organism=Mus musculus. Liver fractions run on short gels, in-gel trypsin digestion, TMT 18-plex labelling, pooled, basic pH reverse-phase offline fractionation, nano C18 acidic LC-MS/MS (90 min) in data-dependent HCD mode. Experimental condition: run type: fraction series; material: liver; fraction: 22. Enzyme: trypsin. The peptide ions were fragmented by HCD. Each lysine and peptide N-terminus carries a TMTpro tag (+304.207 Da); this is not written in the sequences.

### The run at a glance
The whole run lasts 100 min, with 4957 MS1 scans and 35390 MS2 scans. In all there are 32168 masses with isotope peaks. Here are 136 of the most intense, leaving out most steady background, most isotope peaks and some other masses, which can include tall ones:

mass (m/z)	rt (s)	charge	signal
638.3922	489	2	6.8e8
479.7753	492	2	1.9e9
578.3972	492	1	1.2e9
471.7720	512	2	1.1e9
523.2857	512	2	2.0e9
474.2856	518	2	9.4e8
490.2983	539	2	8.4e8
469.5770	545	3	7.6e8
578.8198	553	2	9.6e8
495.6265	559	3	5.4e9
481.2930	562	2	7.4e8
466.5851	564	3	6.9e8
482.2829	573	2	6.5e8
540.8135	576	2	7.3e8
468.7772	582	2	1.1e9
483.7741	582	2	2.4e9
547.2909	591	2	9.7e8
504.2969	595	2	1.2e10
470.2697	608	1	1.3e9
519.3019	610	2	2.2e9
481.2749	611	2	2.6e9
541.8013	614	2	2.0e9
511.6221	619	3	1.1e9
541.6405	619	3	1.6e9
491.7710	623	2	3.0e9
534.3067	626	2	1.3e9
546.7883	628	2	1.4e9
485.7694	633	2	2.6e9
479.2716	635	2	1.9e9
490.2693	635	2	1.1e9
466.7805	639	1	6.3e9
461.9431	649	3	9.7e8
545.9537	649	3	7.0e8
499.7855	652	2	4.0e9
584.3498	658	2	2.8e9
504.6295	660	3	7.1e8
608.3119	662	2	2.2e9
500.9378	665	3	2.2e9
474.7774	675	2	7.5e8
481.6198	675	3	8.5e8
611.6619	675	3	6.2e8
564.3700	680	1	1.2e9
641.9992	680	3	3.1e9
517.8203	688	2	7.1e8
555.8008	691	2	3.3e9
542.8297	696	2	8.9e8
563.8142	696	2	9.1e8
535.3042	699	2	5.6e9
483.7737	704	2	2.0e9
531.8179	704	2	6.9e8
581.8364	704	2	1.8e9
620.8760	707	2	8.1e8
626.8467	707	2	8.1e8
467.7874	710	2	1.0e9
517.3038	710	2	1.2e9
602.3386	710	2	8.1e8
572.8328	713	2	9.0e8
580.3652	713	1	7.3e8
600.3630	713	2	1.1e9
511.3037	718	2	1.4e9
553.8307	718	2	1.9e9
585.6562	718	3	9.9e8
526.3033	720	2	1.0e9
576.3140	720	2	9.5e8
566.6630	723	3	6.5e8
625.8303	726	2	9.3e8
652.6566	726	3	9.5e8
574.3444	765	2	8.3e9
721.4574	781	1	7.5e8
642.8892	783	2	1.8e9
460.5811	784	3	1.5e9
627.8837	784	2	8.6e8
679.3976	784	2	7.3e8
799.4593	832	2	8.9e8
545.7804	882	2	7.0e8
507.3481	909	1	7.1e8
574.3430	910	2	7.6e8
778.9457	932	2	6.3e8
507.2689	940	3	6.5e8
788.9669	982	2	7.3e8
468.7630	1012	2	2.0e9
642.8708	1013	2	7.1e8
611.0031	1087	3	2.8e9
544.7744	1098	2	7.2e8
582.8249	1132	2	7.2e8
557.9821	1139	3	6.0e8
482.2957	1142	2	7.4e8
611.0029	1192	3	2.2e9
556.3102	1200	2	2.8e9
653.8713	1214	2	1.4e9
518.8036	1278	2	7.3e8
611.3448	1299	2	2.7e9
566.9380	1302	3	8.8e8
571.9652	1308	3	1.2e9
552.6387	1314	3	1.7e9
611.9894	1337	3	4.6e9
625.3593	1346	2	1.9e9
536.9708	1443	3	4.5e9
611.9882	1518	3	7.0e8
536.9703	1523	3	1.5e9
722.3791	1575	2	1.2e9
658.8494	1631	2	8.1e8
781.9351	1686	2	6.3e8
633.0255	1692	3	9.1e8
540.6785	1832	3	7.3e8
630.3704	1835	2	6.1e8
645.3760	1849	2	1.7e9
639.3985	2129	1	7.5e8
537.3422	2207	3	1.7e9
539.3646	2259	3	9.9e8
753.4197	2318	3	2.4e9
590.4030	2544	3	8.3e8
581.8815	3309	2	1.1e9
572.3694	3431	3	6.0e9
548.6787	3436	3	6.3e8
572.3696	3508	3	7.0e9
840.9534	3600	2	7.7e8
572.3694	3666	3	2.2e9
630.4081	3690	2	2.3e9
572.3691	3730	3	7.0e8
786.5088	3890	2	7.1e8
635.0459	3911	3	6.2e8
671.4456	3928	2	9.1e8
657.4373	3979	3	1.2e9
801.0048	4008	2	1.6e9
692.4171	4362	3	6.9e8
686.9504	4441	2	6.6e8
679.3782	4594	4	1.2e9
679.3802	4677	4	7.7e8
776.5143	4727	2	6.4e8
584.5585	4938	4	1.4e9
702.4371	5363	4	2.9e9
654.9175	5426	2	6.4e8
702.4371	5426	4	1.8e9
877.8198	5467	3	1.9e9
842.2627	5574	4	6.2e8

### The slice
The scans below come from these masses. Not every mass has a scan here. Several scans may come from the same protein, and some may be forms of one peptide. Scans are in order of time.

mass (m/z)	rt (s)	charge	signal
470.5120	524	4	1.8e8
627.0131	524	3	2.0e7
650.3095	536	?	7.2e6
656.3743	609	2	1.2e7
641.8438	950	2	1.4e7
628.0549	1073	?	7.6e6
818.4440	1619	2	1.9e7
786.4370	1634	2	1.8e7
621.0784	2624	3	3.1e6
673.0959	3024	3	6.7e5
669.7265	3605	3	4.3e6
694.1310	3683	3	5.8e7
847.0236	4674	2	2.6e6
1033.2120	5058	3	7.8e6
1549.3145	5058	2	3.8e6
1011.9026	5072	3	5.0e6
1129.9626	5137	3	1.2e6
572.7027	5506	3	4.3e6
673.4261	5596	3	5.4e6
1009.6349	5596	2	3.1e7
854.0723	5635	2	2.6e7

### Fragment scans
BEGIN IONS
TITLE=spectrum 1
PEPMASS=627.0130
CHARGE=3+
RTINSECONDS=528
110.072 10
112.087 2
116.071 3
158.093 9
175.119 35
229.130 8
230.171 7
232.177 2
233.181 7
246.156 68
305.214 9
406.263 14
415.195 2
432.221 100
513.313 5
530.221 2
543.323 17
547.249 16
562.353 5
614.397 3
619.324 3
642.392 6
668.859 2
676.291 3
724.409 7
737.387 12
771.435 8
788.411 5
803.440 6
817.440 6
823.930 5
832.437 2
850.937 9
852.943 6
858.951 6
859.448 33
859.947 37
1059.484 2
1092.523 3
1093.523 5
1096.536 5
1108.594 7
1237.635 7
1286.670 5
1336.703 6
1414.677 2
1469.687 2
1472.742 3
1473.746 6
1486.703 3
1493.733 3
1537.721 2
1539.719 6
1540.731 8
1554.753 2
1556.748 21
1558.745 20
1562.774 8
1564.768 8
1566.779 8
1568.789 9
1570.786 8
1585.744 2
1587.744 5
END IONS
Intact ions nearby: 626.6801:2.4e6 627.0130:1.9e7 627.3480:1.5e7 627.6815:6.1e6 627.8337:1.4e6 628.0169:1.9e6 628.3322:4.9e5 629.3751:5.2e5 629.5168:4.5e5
Peaks accounted for:
| m/z | ion |
|---|---|
| 432.22 | y4+ |
| 246.16 | y2+ |
| 175.12 | y1+ |
| 543.32 | b2+ |
| 547.25 | y5+ |
| 406.26 | b1+ |
| 737.39 | y10++ |
| 110.07 | Imm-H |
| 158.09 | y1-NH3+ |
| 305.21 | whole tag |
| 771.44 | b4+ |
| 229.13 | y2-NH3+ |
| 724.41 | b7++ |
| 1108.59 | y7+ |
| 1237.64 | y8+ |
| 642.39 | b3+ |
| 817.44 | b9++ |
| 1336.70 | y9+ |
| 562.35 | int. EK |
| 676.29 | y6+ |
| 619.32 | y8++ |
| 614.40 | a3+ |
| 530.22 | y5-NH3+ |
| 668.86 | y9++ |
| 415.20 | y4-NH3+ |
| 112.09 | Imm-R-NH3 |
Peptide: THVEKEDGEAR (confidence 0.99)

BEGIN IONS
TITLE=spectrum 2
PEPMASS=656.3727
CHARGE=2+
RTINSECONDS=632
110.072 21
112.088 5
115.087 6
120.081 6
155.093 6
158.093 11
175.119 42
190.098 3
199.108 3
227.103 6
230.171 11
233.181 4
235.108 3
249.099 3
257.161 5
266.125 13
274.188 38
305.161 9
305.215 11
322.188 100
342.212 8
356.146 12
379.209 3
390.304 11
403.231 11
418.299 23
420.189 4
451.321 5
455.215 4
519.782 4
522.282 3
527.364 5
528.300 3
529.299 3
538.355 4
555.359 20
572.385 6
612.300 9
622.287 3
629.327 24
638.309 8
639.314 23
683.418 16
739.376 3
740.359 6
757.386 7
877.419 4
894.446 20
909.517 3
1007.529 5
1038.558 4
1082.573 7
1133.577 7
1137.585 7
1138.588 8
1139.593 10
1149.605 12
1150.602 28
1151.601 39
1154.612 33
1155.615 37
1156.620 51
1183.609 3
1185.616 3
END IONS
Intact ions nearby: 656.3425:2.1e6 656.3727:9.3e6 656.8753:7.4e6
Peaks accounted for:
| m/z | ion |
|---|---|
| 175.12 | y1+ |
| 274.19 | y2+ |
| 629.33 | y5+ |
| 418.30 | b1+ |
| 110.07 | Imm-H |
| 555.36 | b2+ |
| 894.45 | y7+ |
| 683.42 | b3+ |
| 356.15 | int. PEE |
| 158.09 | y1-NH3+ |
| 305.22 | whole tag |
| 403.23 | y3+ |
| 390.30 | a1+ |
| 612.30 | y5-NH3+ |
| 757.39 | y6+ |
| 740.36 | y6-NH3+ |
| 112.09 | Imm-R-NH3 |
| 527.36 | a2+ |
| 257.16 | y2-NH3+ |
| 1038.56 | b6+ |
| 519.78 | b6++ |
| 877.42 | y7-NH3+ |
| 455.22 | int. PEEV |
| 739.38 | y6-H2O+ |
| 909.52 | b5+ |
Peptide: LHQPEEVR (confidence 0.99)

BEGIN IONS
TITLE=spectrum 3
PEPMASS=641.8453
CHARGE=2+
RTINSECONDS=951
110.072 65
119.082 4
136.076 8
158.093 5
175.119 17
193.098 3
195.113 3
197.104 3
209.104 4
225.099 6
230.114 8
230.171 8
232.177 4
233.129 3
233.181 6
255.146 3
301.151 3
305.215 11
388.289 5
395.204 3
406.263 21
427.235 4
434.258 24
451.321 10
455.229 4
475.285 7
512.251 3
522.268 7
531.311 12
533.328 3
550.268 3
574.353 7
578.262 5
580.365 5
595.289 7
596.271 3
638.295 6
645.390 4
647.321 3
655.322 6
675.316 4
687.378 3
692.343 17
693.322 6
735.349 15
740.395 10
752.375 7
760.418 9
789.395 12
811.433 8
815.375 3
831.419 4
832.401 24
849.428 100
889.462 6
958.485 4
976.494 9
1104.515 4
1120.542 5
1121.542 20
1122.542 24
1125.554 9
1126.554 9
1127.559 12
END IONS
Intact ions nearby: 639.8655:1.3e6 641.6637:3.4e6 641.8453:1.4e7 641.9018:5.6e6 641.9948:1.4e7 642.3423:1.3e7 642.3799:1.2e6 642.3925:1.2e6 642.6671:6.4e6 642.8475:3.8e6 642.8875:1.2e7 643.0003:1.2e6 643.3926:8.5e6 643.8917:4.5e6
Peaks accounted for:
| m/z | ion |
|---|---|
| 849.43 | y7+ |
| 434.26 | b1+ |
| 832.40 | y7-NH3+ |
| 406.26 | a1+ |
| 175.12 | y1+ |
| 735.35 | y6-NH3+ |
| 531.31 | b2+ |
| 305.22 | whole tag |
| 136.08 | Imm-Y |
| 752.38 | y6+ |
| 655.32 | y5+ |
| 638.30 | y5-NH3+ |
| 158.09 | y1-NH3+ |
| 578.26 | int. PPYGY |
| 675.32 | int. PPPYGY |
| 455.23 | int. PPPY |
| 512.25 | int. PPPYG |
| 395.20 | y3+ |
Peptide: EPPPYGYR (confidence 0.99)

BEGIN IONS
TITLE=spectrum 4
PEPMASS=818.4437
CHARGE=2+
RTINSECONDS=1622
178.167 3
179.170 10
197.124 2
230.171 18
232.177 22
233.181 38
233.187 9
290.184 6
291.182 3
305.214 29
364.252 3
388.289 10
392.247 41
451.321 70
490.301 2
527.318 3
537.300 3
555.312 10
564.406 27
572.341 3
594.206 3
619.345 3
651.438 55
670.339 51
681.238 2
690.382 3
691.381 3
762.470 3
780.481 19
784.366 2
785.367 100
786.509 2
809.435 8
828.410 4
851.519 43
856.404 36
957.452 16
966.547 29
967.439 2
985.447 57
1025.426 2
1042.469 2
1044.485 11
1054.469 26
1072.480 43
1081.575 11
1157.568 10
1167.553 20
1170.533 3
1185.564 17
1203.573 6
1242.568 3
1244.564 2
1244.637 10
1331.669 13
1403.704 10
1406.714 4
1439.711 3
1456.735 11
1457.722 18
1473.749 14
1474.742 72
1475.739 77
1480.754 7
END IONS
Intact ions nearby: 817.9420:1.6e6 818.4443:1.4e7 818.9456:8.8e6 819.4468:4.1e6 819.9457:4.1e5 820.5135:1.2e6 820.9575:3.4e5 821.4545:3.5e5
Peaks accounted for:
| m/z | ion |
|---|---|
| 785.37 | b4+ |
| 451.32 | y1+ |
| 985.45 | b6+ |
| 651.44 | y3+ |
| 670.34 | b3+ |
| 1072.48 | b7+ |
| 851.52 | y5+ |
| 392.25 | b1+ |
| 856.40 | b5+ |
| 305.21 | whole tag |
| 966.55 | y6+ |
| 564.41 | y2+ |
| 1054.47 | b7-H2O+ |
| 1167.55 | b8-H2O+ |
| 780.48 | y4+ |
| 1185.56 | b8+ |
| 957.45 | a6+ |
| 1081.58 | y7+ |
| 1044.49 | a7+ |
| 555.31 | b2+ |
| 1244.64 | y8+ |
| 1157.57 | a8+ |
| 809.44 | prec-H2O++ |
| 828.41 | a5+ |
| 762.47 | y4-H2O+ |
| 364.25 | a1+ |
| 527.32 | a2+ |
| 537.30 | b2-H2O+ |
| 967.44 | b6-H2O+ |
Peptide: SYDDAESLK (confidence 0.99)

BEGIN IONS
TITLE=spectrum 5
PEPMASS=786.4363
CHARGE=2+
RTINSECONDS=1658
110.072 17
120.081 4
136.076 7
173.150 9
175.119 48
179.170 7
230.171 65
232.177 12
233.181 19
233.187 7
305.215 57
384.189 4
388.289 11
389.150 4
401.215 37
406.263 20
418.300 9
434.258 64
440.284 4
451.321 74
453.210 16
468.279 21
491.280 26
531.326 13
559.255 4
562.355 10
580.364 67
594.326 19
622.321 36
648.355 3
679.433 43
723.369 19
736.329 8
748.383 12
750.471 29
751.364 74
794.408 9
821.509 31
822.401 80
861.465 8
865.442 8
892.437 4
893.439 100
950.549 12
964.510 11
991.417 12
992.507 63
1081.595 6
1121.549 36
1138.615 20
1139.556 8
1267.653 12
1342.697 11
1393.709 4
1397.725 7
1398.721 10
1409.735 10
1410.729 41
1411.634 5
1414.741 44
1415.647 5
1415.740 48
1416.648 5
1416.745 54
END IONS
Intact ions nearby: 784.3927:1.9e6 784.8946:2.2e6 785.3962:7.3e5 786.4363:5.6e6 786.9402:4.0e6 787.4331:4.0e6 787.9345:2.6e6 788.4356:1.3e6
Peaks accounted for:
| m/z | ion |
|---|---|
| 893.44 | b6+ |
| 822.40 | b5+ |
| 751.36 | b4+ |
| 451.32 | y1+ |
| 580.36 | y2+ |
| 434.26 | b1+ |
| 992.51 | b7+ |
| 305.22 | whole tag |
| 679.43 | y3+ |
| 1121.55 | b8+ |
| 622.32 | b3+ |
| 821.51 | y5+ |
| 750.47 | y4+ |
| 491.28 | b2+ |
| 406.26 | a1+ |
| 1138.62 | y8+ |
| 594.33 | a3+ |
| 723.37 | a4+ |
| 950.55 | y6+ |
| 964.51 | a7+ |
| 562.36 | y2-H2O+ |
| 794.41 | a5+ |
| 865.44 | a6+ |
| 1081.60 | y7+ |
| 389.15 | int. GMEA |
Peptide: EGMEAAVEK (confidence 0.99)

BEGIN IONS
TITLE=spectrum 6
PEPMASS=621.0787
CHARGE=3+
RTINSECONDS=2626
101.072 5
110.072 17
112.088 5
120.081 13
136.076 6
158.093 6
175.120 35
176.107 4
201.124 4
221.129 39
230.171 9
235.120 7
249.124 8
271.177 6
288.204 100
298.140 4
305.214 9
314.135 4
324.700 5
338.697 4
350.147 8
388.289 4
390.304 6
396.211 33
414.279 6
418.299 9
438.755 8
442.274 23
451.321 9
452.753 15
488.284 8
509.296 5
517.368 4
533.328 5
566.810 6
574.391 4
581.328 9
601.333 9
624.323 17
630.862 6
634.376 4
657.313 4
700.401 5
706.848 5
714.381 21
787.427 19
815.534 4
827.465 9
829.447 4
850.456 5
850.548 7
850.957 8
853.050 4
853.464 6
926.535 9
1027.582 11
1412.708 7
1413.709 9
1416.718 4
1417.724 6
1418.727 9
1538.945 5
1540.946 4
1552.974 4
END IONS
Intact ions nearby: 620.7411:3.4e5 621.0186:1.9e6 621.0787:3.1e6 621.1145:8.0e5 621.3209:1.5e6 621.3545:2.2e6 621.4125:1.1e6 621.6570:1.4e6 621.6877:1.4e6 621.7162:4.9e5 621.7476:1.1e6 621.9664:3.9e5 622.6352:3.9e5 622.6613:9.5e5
Peaks accounted for:
| m/z | ion |
|---|---|
| 451.32 | y1+ |
| 305.21 | whole tag |
| 418.30 | b1+ |
| 136.08 | Imm-Y |
| 390.30 | a1+ |
| 101.07 | Imm-Q |
| 517.37 | b2+ |
| 574.39 | b3+ |
| 815.53 | b5+ |
Peptide: IVGLQYKK (confidence 0.90)
Further peaks fit a co-eluting peptide: VETLREEVPTDLR, charge 3, m/z 621.02; its peaks: y1+ 175.12, y2+ 288.20, b2+ 533.33, y5+ 601.33, b3+ 634.38, y6+ 700.40, y7+ 829.45

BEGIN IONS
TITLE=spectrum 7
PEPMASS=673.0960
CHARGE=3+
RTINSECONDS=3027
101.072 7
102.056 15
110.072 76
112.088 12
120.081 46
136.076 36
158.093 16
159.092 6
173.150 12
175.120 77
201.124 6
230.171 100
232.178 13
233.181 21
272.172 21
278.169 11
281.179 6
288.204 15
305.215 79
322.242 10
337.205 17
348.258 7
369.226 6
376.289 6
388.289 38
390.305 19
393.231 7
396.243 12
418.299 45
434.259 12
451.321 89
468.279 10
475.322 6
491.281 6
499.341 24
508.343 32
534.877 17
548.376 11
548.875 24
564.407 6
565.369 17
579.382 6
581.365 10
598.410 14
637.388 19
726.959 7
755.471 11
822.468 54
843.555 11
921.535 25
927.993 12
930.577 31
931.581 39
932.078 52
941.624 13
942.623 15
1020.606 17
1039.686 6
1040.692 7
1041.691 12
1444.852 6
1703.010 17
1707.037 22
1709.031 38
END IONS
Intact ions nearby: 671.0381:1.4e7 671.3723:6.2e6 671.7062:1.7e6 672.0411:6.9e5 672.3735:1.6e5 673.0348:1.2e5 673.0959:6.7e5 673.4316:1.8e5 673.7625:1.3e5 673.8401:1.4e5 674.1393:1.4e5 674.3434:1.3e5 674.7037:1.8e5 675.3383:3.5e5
Peaks accounted for:
| m/z | ion |
|---|---|
| 451.32 | y1+ |
| 305.22 | whole tag |
| 822.47 | y5+ |
| 120.08 | Imm-F |
| 418.30 | b1+ |
| 508.34 | y2+ |
| 921.54 | y6+ |
| 499.34 | b3++ |
| 548.88 | b4++ |
| 390.31 | a1+ |
| 637.39 | y3+ |
| 565.37 | b2+ |
| 1020.61 | y7+ |
| 102.06 | Imm-E |
| 598.41 | b5++ |
| 755.47 | b8++ |
| 101.07 | Imm-Q |
| 726.96 | y8++ |
Peptide: LFKVVGQEGK (confidence 0.99)

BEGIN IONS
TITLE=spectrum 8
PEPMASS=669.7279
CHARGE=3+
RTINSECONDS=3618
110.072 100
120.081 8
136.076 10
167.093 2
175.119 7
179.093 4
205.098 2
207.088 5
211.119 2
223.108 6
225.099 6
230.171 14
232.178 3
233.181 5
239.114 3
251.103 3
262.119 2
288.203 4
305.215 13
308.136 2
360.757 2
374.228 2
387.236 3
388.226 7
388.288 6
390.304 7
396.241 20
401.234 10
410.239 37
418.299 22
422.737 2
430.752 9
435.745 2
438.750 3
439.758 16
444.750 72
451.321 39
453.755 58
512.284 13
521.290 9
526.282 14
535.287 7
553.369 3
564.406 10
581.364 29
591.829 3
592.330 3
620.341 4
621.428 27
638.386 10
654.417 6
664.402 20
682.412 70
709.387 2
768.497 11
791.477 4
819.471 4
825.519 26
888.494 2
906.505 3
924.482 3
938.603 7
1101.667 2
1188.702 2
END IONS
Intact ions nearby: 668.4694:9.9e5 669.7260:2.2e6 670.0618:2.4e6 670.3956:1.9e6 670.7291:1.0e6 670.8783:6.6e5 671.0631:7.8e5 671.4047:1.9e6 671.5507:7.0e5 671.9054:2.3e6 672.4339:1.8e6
Peaks accounted for:
| m/z | ion |
|---|---|
| 110.07 | Imm-H |
| 444.75 | b5-H2O++ |
| 682.41 | b3+ |
| 453.76 | b5++ |
| 451.32 | y1+ |
| 410.24 | b4++ |
| 581.36 | b2+ |
| 621.43 | y3+ |
| 825.52 | y5+ |
| 418.30 | b1+ |
| 664.40 | b3-H2O+ |
| 526.28 | b6-H2O++ |
| 305.22 | whole tag |
| 768.50 | y4+ |
| 401.23 | b4-H2O++ |
| 136.08 | Imm-Y |
| 564.41 | y2+ |
| 120.08 | Imm-F |
| 938.60 | y6+ |
| 535.29 | b6++ |
| 390.30 | a1+ |
| 225.10 | int. HS |
| 223.11 | int. SY-CO |
| 654.42 | a3+ |
| 207.09 | int. HS-H2O |
| 819.47 | b4+ |
| 620.34 | b8++ |
| 791.48 | a4+ |
| 251.10 | int. SY |
| 239.11 | int. TH |
| 553.37 | a2+ |
| 592.33 | b7++ isotope |
| 591.83 | b7++ |
| 906.51 | b5+ |
| 262.12 | int. GFG |
| 205.10 | int. GF |
| 1101.67 | y7+ |
| 888.49 | b5-H2O+ |
| 211.12 | int. TH-CO |
| 1188.70 | y8+ |
Peptide: LYTHSYLGFGLK (confidence 0.99)

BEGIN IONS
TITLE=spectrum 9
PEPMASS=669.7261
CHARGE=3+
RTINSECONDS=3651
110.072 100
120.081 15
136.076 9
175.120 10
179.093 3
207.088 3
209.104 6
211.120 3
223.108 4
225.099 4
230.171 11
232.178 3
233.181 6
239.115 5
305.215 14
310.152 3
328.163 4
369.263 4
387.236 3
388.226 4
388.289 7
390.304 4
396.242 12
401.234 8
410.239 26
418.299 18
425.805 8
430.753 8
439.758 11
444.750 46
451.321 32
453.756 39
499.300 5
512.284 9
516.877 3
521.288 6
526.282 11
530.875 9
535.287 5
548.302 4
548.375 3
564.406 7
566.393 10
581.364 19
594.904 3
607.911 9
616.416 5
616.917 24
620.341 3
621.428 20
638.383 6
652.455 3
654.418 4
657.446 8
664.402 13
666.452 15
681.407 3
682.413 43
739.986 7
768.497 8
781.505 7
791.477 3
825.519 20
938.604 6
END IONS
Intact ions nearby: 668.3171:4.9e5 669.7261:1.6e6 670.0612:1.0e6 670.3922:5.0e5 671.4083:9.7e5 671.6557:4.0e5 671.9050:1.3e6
Same precursor as scan 8. Recurring here: that scan's b6++, b8++, y1+, y2+, y3+, y4+, y5+ and y6+.
Peaks accounted for:
| m/z | ion |
|---|---|
| 110.07 | Imm-H |
| 444.75 | b5-H2O++ |
| 682.41 | b3+ |
| 453.76 | b5++ |
| 451.32 | y1+ |
| 410.24 | b4++ |
| 825.52 | y5+ |
| 621.43 | y3+ |
| 581.36 | b2+ |
| 418.30 | b1+ |
| 120.08 | Imm-F |
| 305.22 | whole tag |
| 664.40 | b3-H2O+ |
| 526.28 | b6-H2O++ |
| 136.08 | Imm-Y |
| 768.50 | y4+ |
| 401.23 | b4-H2O++ |
| 564.41 | y2+ |
| 938.60 | y6+ |
| 239.12 | int. TH |
| 535.29 | b6++ |
| 390.30 | a1+ |
| 654.42 | a3+ |
| 225.10 | int. HS |
| 620.34 | b8++ |
| 207.09 | int. HS-H2O |
| 211.12 | int. TH-CO |
Peptide: LYTHSYLGFGLK (confidence 0.99)

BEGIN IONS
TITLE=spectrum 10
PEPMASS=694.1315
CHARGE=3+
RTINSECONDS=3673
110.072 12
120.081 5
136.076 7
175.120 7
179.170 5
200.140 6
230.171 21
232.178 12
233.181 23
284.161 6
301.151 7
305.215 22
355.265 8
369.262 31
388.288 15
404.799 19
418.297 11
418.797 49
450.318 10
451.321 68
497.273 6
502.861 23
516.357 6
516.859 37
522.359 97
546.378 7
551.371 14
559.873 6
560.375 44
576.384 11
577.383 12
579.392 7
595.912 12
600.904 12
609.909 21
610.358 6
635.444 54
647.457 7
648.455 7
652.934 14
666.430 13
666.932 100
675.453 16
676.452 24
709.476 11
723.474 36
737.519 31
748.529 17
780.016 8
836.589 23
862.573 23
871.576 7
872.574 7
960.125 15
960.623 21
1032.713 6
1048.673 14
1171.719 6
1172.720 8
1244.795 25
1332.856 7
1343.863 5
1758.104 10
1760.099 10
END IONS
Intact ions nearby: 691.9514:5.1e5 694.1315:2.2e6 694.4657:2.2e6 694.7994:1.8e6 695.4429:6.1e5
Peaks accounted for:
| m/z | ion |
|---|---|
| 666.93 | b7++ |
| 522.36 | y2+ |
| 451.32 | y1+ |
| 635.44 | y3+ |
| 418.80 | b2++ |
| 560.38 | b5++ |
| 516.86 | b4++ |
| 723.47 | b8++ |
| 369.26 | b1++ |
| 737.52 | b1+ |
| 1244.80 | y9+ |
| 862.57 | y5+ |
| 836.59 | b2+ |
| 305.22 | whole tag |
| 609.91 | b6++ |
| 748.53 | y4+ |
| 1048.67 | y7+ |
| 551.37 | b5-H2O++ |
| 600.90 | b6-H2O++ |
| 780.02 | b9++ |
| 301.15 | int. SVN |
| 1332.86 | b7+ |
| 497.27 | int. PVSVN |
| 284.16 | int. PVS |
| 610.36 | int. PVSVNL |
| 1032.71 | b4+ |
| 1343.86 | y10+ |
Peptide: KVPVSVNLLAK (confidence 0.99)

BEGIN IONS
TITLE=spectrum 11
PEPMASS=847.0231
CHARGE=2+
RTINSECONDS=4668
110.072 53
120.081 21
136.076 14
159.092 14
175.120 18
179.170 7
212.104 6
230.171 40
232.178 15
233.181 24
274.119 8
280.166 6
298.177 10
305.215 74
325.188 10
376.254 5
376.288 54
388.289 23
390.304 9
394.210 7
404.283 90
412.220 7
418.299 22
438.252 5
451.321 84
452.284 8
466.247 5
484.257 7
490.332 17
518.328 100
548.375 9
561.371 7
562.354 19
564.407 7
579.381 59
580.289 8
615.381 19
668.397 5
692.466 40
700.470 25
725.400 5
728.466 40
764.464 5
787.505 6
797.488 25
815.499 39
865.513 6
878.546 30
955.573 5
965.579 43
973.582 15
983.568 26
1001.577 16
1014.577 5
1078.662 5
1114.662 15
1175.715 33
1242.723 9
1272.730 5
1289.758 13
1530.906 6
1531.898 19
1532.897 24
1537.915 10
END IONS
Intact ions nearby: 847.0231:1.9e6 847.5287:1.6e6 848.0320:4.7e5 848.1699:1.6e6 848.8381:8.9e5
Peaks accounted for:
| m/z | ion |
|---|---|
| 518.33 | b2+ |
| 404.28 | b1+ |
| 451.32 | y1+ |
| 305.22 | whole tag |
| 579.38 | y2+ |
| 376.29 | a1+ |
| 965.58 | y5+ |
| 692.47 | y3+ |
| 728.47 | b4+ |
| 815.50 | b5+ |
| 1175.72 | y7+ |
| 878.55 | y4+ |
| 983.57 | b6-H2O+ |
| 700.47 | a4+ |
| 797.49 | b5-H2O+ |
| 562.35 | y2-NH3+ |
| 615.38 | b3+ |
| 490.33 | a2+ |
| 1001.58 | b6+ |
| 973.58 | a6+ |
| 1114.66 | b7+ |
| 159.09 | Imm-W |
| 1289.76 | y8+ |
| 325.19 | int. NPL |
| 298.18 | int. PLS |
| 1242.72 | b8+ |
| 274.12 | int. SW |
| 484.26 | int. PLSW |
| 412.22 | int. NPLS |
| 561.37 | y2-H2O+ |
| 280.17 | int. PLS-H2O |
| 212.10 | int. NP |
| 787.51 | a5+ |
| 1272.73 | y8-NH3+ |
| 1078.66 | y6+ |
| 725.40 | int. PLSWIQ |
Peptide: VNPLSWIQK (confidence 0.99)

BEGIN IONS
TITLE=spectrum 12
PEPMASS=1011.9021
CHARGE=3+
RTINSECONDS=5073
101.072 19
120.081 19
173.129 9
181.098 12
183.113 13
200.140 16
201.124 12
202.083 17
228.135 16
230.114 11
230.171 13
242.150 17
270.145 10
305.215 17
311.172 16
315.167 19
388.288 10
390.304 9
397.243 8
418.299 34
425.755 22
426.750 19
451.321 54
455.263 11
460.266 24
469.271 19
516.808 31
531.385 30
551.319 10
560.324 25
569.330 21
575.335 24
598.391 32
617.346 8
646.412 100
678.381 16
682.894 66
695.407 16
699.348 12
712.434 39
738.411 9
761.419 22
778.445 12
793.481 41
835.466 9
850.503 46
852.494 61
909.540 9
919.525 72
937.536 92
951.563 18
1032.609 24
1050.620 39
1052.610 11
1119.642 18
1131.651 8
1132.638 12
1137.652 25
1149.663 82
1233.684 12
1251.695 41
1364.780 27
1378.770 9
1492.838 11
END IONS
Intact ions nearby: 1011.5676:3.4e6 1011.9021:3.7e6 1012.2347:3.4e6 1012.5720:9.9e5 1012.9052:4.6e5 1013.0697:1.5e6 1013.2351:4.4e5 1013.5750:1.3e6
Peaks accounted for:
| m/z | ion |
|---|---|
| 646.41 | b3+ |
| 937.54 | b6+ |
| 1149.66 | y8-CH4SO+ |
| 919.53 | b6-H2O+ |
| 852.49 | y5-CH4SO+ |
| 451.32 | y1+ |
| 850.50 | b5+ |
| 1251.70 | b9+ |
| 793.48 | b4+ |
| 712.43 | y3+ |
| 1050.62 | b7+ |
| 418.30 | b1+ |
| 598.39 | y2+ |
| 531.39 | b2+ |
| 1364.78 | b10+ |
| 1137.65 | b8+ |
| 1032.61 | b7-H2O+ |
| 101.07 | Imm-Q |
| 120.08 | Imm-F |
| 315.17 | int. LSN |
| 1119.64 | b8-H2O+ |
| 951.56 | y6-CH4SO+ |
| 202.08 | int. SN |
| 305.22 | whole tag |
| 242.15 | int. LQ |
| 200.14 | int. NL-CO |
| 228.14 | int. NL |
| 695.41 | y3-NH3+ |
| 183.11 | int. SL-H2O |
| 1233.68 | b9-H2O+ |
| 201.12 | int. SL |
| 1052.61 | y7-CH4SO+ |
| 455.26 | int. NLQV |
| 230.11 | int. TQ |
| 1492.84 | b11+ |
| 390.30 | a1+ |
| 1378.77 | y10-CH4SO+ |
| 909.54 | a6+ |
| 173.13 | int. SL-CO |
Peptide: LLDFGSLSNLQVTQPTVGM[Oxidation]NFK (confidence 0.90)

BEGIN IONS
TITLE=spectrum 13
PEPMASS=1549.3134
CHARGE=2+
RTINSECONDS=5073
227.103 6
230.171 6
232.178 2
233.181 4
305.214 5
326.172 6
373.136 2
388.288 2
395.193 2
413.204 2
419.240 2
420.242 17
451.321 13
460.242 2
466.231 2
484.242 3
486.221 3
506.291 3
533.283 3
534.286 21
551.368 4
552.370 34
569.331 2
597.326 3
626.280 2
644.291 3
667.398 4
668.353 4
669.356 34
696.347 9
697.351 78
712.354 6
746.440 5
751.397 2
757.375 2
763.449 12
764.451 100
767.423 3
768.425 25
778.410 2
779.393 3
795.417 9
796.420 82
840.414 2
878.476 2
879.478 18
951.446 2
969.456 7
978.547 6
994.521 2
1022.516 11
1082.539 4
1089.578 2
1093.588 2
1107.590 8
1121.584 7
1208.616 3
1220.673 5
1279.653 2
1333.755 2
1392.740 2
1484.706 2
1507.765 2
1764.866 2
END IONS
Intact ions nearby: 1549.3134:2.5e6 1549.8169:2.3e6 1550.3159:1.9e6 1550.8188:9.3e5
Peaks accounted for:
| m/z | ion |
|---|---|
| 764.45 | y4+ |
| 796.42 | b4+ |
| 697.35 | b3+ |
| 669.36 | a3+ |
| 552.37 | y2+ |
| 768.43 | a4+ |
| 534.29 | b2+ |
| 879.48 | y5+ |
| 420.24 | b1+ |
| 451.32 | y1+ |
| 1022.52 | b6+ |
| 1107.59 | y7+ |
| 1121.58 | b7+ |
| 978.55 | y6+ |
| 227.10 | int. PE |
| 326.17 | int. VPE |
| 305.21 | whole tag |
| 746.44 | y4-H2O+ |
| 1220.67 | y8+ |
| 667.40 | y3+ |
| 597.33 | int. PEVSAL |
| 486.22 | int. LDQE |
| 1208.62 | b8+ |
| 484.24 | int. PEVSA |
| 779.39 | b4-NH3+ |
| 506.29 | a2+ |
| 373.14 | int. DQE |
| 1279.65 | b9+ |
| 1089.58 | y7-H2O+ |
| 1764.87 | b13+ |
| 1507.77 | b11+ |
| 1333.76 | y9+ |
| 778.41 | b4-H2O+ |
| 1093.59 | a7+ |
| 994.52 | a6+ |
| 413.20 | int. PEVS |
| 1392.74 | b10+ |
Peptide: DNYVPEVSALDQEIIEVDPDTK (confidence 0.99)

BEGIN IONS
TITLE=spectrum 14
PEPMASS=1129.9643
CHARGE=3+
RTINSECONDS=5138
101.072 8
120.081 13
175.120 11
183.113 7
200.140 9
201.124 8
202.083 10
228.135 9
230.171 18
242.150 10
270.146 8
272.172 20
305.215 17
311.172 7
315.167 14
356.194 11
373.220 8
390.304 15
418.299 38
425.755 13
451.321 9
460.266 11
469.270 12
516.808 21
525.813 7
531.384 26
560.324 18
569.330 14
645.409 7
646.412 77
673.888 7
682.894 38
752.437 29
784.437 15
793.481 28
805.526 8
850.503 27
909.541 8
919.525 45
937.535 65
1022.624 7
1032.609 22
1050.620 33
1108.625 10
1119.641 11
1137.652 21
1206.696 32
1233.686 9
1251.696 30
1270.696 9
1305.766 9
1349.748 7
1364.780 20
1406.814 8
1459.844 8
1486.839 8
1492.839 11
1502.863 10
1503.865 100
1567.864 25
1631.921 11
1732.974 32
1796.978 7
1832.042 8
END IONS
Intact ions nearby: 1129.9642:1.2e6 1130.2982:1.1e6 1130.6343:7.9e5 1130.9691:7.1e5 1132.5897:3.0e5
Relative to scan 12, this peptide measures about 354.19 Da heavier. Shared peaks include that scan's b4+, b5+, b6+, b7+, b8+, b9+, b10+ and b11+. Shifted by that mass: that scan's y1+ to 805.53 (y4+ here).
Peaks accounted for:
| m/z | ion |
|---|---|
| 1503.87 | y11-CH4SO+ |
| 646.41 | b3+ |
| 937.54 | b6+ |
| 919.53 | b6-H2O+ |
| 418.30 | b1+ |
| 1050.62 | b7+ |
| 1732.97 | y13-CH4SO+ |
| 1206.70 | y8-CH4SO+ |
| 1251.70 | b9+ |
| 752.44 | y11-CH4SO++ |
| 793.48 | b4+ |
| 850.50 | b5+ |
| 531.38 | b2+ |
| 1567.86 | y11+ |
| 1032.61 | b7-H2O+ |
| 1137.65 | b8+ |
| 1364.78 | b10+ |
| 272.17 | y2+ |
| 305.22 | whole tag |
| 390.30 | a1+ |
| 784.44 | y11++ |
| 315.17 | int. LSN |
| 120.08 | Imm-F |
| 1631.92 | y12-CH4SO+ |
| 1119.64 | b8-H2O+ |
| 175.12 | y1+ |
| 1492.84 | b11+ |
| 356.19 | y3-NH3+ |
| 202.08 | int. SN |
| 1108.63 | prec-CH4SO+++ |
| 242.15 | int. LQ |
| 1305.77 | y9-CH4SO+ |
| 1233.69 | b9-H2O+ |
| 228.14 | int. NL |
| 200.14 | int. NL-CO |
| 1270.70 | y8+ |
| 201.12 | int. SL |
| 373.22 | y3+ |
| 1832.04 | y14-CH4SO+ |
| 1406.81 | y10-CH4SO+ |
| 101.07 | Imm-Q |
| 909.54 | a6+ |
| 805.53 | y4+ |
| 1022.62 | a7+ |
| 183.11 | int. SL-H2O |
| 1796.98 | y13+ |
Peptide: LLDFGSLSNLQVTQPTVGM[Oxidation]NFKTPR (confidence 0.99)

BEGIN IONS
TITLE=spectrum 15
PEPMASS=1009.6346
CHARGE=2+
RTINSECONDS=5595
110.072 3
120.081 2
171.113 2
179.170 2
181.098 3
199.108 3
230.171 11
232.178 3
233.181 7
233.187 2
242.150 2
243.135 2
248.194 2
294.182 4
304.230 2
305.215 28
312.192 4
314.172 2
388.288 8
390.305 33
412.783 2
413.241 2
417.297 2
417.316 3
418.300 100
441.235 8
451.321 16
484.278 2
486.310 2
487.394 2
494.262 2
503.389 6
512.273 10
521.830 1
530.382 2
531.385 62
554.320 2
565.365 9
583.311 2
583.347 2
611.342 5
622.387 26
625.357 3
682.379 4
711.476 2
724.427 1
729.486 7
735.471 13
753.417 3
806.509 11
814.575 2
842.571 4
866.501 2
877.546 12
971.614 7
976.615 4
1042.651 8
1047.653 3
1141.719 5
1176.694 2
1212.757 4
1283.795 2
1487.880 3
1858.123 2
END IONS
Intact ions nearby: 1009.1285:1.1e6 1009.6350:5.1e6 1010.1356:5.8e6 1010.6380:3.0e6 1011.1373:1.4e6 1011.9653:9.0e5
Peaks accounted for:
| m/z | ion |
|---|---|
| 418.30 | b1+ |
| 531.39 | b2+ |
| 390.31 | a1+ |
| 305.22 | whole tag |
| 622.39 | y3+ |
| 451.32 | y1+ |
| 735.47 | y4+ |
| 877.55 | y6+ |
| 806.51 | y5+ |
| 512.27 | int. PTLEA |
| 565.37 | y2+ |
| 441.24 | int. PTLE |
| 1042.65 | b7+ |
| 971.61 | b6+ |
| 729.49 | b4+ |
| 503.39 | a2+ |
| 611.34 | int. PTLEAV |
| 1141.72 | b8+ |
| 842.57 | b5+ |
| 976.62 | y7+ |
| 294.18 | int. LPT-H2O |
| 1212.76 | b9+ |
| 312.19 | int. LPT |
| 1047.65 | y8+ |
| 1487.88 | y12+ |
| 199.11 | int. PT |
| 181.10 | int. PT-H2O |
| 1283.80 | b10+ |
| 314.17 | int. LEA |
| 413.24 | int. LEAV |
| 171.11 | int. AV |
| 711.48 | b4-H2O+ |
| 1176.69 | y9+ |
| 243.14 | int. LE |
| 814.58 | a5+ |
| 242.15 | int. AVA |
Peptide: ILPTLEAVAALGNK (confidence 0.99)

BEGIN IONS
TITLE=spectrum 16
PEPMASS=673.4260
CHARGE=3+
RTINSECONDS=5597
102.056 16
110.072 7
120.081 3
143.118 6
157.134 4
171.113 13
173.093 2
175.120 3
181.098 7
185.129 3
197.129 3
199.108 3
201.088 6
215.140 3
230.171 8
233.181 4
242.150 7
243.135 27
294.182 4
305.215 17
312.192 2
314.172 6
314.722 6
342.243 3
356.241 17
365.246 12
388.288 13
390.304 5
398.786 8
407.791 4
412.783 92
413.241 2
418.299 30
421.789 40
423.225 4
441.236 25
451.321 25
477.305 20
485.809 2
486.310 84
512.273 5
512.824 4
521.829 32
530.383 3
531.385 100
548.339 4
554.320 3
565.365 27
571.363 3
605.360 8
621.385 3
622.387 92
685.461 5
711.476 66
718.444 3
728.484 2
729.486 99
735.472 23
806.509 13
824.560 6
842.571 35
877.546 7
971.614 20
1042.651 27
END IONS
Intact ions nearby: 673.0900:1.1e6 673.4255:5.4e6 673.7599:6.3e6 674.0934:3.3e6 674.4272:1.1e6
Same neutral mass as scan 15, in a different charge state and at about the same time. The peaks in common include that scan's b6+, b7+, y1+, y2+, y3+, y4+, y5+ and y6+.
Peaks accounted for:
| m/z | ion |
|---|---|
| 531.39 | b2+ |
| 729.49 | b4+ |
| 622.39 | y3+ |
| 711.48 | b4-H2O+ |
| 842.57 | b5+ |
| 418.30 | b1+ |
| 1042.65 | b7+ |
| 565.37 | y2+ |
| 243.14 | int. LE |
| 441.24 | int. PTLE |
| 451.32 | y1+ |
| 735.47 | y4+ |
| 971.61 | b6+ |
| 305.22 | whole tag |
| 102.06 | Imm-E |
| 171.11 | int. AV |
| 806.51 | y5+ |
| 605.36 | y3-NH3+ |
| 877.55 | y6+ |
| 181.10 | int. PT-H2O |
| 242.15 | int. AVA |
| 314.17 | int. LEA |
| 201.09 | int. EA |
| 143.12 | int. AV-CO |
| 824.56 | b5-H2O+ |
| 390.30 | a1+ |
| 512.27 | int. PTLEA |
| 157.13 | int. AL-CO |
| 548.34 | y2-NH3+ |
| 294.18 | int. LPT-H2O |
| 215.14 | int. TL |
| 199.11 | int. PT |
| 185.13 | int. AL |
| 197.13 | int. TL-H2O |
| 718.44 | y4-NH3+ |
| 312.19 | int. LPT |
| 413.24 | int. LEAV |
| 173.09 | int. EA-CO |
Peptide: ILPTLEAVAALGNK (confidence 0.99)

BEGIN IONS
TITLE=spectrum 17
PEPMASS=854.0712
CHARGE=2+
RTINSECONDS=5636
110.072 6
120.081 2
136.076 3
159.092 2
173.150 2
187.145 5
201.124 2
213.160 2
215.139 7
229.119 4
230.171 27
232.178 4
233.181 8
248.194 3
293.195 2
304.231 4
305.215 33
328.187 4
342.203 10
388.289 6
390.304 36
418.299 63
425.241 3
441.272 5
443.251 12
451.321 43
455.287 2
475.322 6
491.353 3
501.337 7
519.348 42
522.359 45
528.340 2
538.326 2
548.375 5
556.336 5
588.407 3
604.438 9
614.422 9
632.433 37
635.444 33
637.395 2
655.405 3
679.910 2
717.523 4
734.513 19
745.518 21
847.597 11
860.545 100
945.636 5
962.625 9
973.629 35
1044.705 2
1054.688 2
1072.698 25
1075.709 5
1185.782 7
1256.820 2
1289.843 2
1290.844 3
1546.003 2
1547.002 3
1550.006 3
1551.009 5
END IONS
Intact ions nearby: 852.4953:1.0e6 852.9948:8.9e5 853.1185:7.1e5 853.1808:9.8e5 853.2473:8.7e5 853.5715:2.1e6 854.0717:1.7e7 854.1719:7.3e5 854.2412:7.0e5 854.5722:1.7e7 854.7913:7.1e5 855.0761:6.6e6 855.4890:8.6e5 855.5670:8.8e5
Peaks accounted for:
| m/z | ion |
|---|---|
| 860.55 | b5+ |
| 418.30 | b1+ |
| 522.36 | y2+ |
| 451.32 | y1+ |
| 519.35 | b2+ |
| 632.43 | b3+ |
| 390.30 | a1+ |
| 973.63 | b6+ |
| 305.22 | whole tag |
| 635.44 | y3+ |
| 1072.70 | b7+ |
| 745.52 | b4+ |
| 734.51 | y4+ |
| 443.25 | int. TLLD |
| 847.60 | y5+ |
| 342.20 | int. LLD |
| 614.42 | b3-H2O+ |
| 604.44 | a3+ |
| 962.63 | y6+ |
| 215.14 | int. TL |
| 501.34 | b2-H2O+ |
| 1185.78 | b8+ |
| 945.64 | a6+ |
| 441.27 | int. LDIV |
| 187.15 | int. TL-CO |
| 1075.71 | y7+ |
| 328.19 | int. DIV |
| 229.12 | int. LD |
| 717.52 | a4+ |
| 1290.84 | y9+ isotope |
| 491.35 | a2+ |
| 1256.82 | b9+ |
| 213.16 | int. IV |
| 455.29 | int. LLDI |
| 201.12 | int. LD-CO |
| 1044.71 | a7+ |
| 1289.84 | y9+ |
| 1054.69 | b7-H2O+ |
Peptide: ITLLDIVIAK (confidence 0.99)

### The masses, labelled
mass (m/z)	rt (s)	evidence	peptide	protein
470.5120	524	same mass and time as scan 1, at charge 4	THVEKEDGEAR	Snw1
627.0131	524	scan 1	THVEKEDGEAR	Snw1
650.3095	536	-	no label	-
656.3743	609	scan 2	LHQPEEVR	Entpd5
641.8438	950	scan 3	EPPPYGYR	Snw1
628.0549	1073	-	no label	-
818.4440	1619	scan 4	SYDDAESLK	Top2b
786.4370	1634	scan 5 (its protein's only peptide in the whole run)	EGMEAAVEK	Xrn2 (rests on one peptide)
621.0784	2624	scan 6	IVGLQYKK	Top2b (or a close relative)
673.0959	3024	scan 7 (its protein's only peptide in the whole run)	LFKVVGQEGK	Dpp3 (rests on one peptide)
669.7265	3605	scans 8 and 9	LYTHSYLGFGLK	Entpd5
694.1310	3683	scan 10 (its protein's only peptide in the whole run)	KVPVSVNLLAK	Rsl1d1 (rests on one peptide)
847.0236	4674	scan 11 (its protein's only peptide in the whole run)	VNPLSWIQK	Dip2a (rests on one peptide)
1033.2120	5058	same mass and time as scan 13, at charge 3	DNYVPEVSALDQEIIEVDPDTK	Rps17
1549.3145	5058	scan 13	DNYVPEVSALDQEIIEVDPDTK	Rps17
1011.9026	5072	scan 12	LLDFGSLSNLQVTQPTVGM[Oxidation]NFK	Rps17
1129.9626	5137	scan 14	LLDFGSLSNLQVTQPTVGM[Oxidation]NFKTPR	Rps17
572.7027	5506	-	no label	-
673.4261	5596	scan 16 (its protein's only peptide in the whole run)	ILPTLEAVAALGNK	Ilf2 (rests on one peptide)
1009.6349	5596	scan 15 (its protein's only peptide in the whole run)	ILPTLEAVAALGNK	Ilf2 (rests on one peptide)
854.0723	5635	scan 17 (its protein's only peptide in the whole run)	ITLLDIVIAK	Atxn10 (rests on one peptide)

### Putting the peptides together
- Scans 1 and 3: 2 peptides of SNW domain-containing protein 1 (Snw1, Q9CSN1). These scans cover residues 40-47 and 340-350 of its 536 residues.
- Scans 2, 8 and 9: 2 peptides of Ectonucleoside triphosphate diphosphohydrolase 5 (Entpd5, Q9WUZ9). These scans cover residues 236-247 and 314-321 of its 427 residues.
- Scans 4 and 6: 2 peptides of DNA topoisomerase 2-beta (Top2b, Q64511). These scans cover residues 522-538 of its 1612 residues. 1 of the peptides could also come from a close relative.
- Scans 12, 13 and 14: 3 peptides of Small ribosomal subunit protein eS17 (Rps17, P63276). These scans cover residues 82-103 and 108-132 of its 135 residues.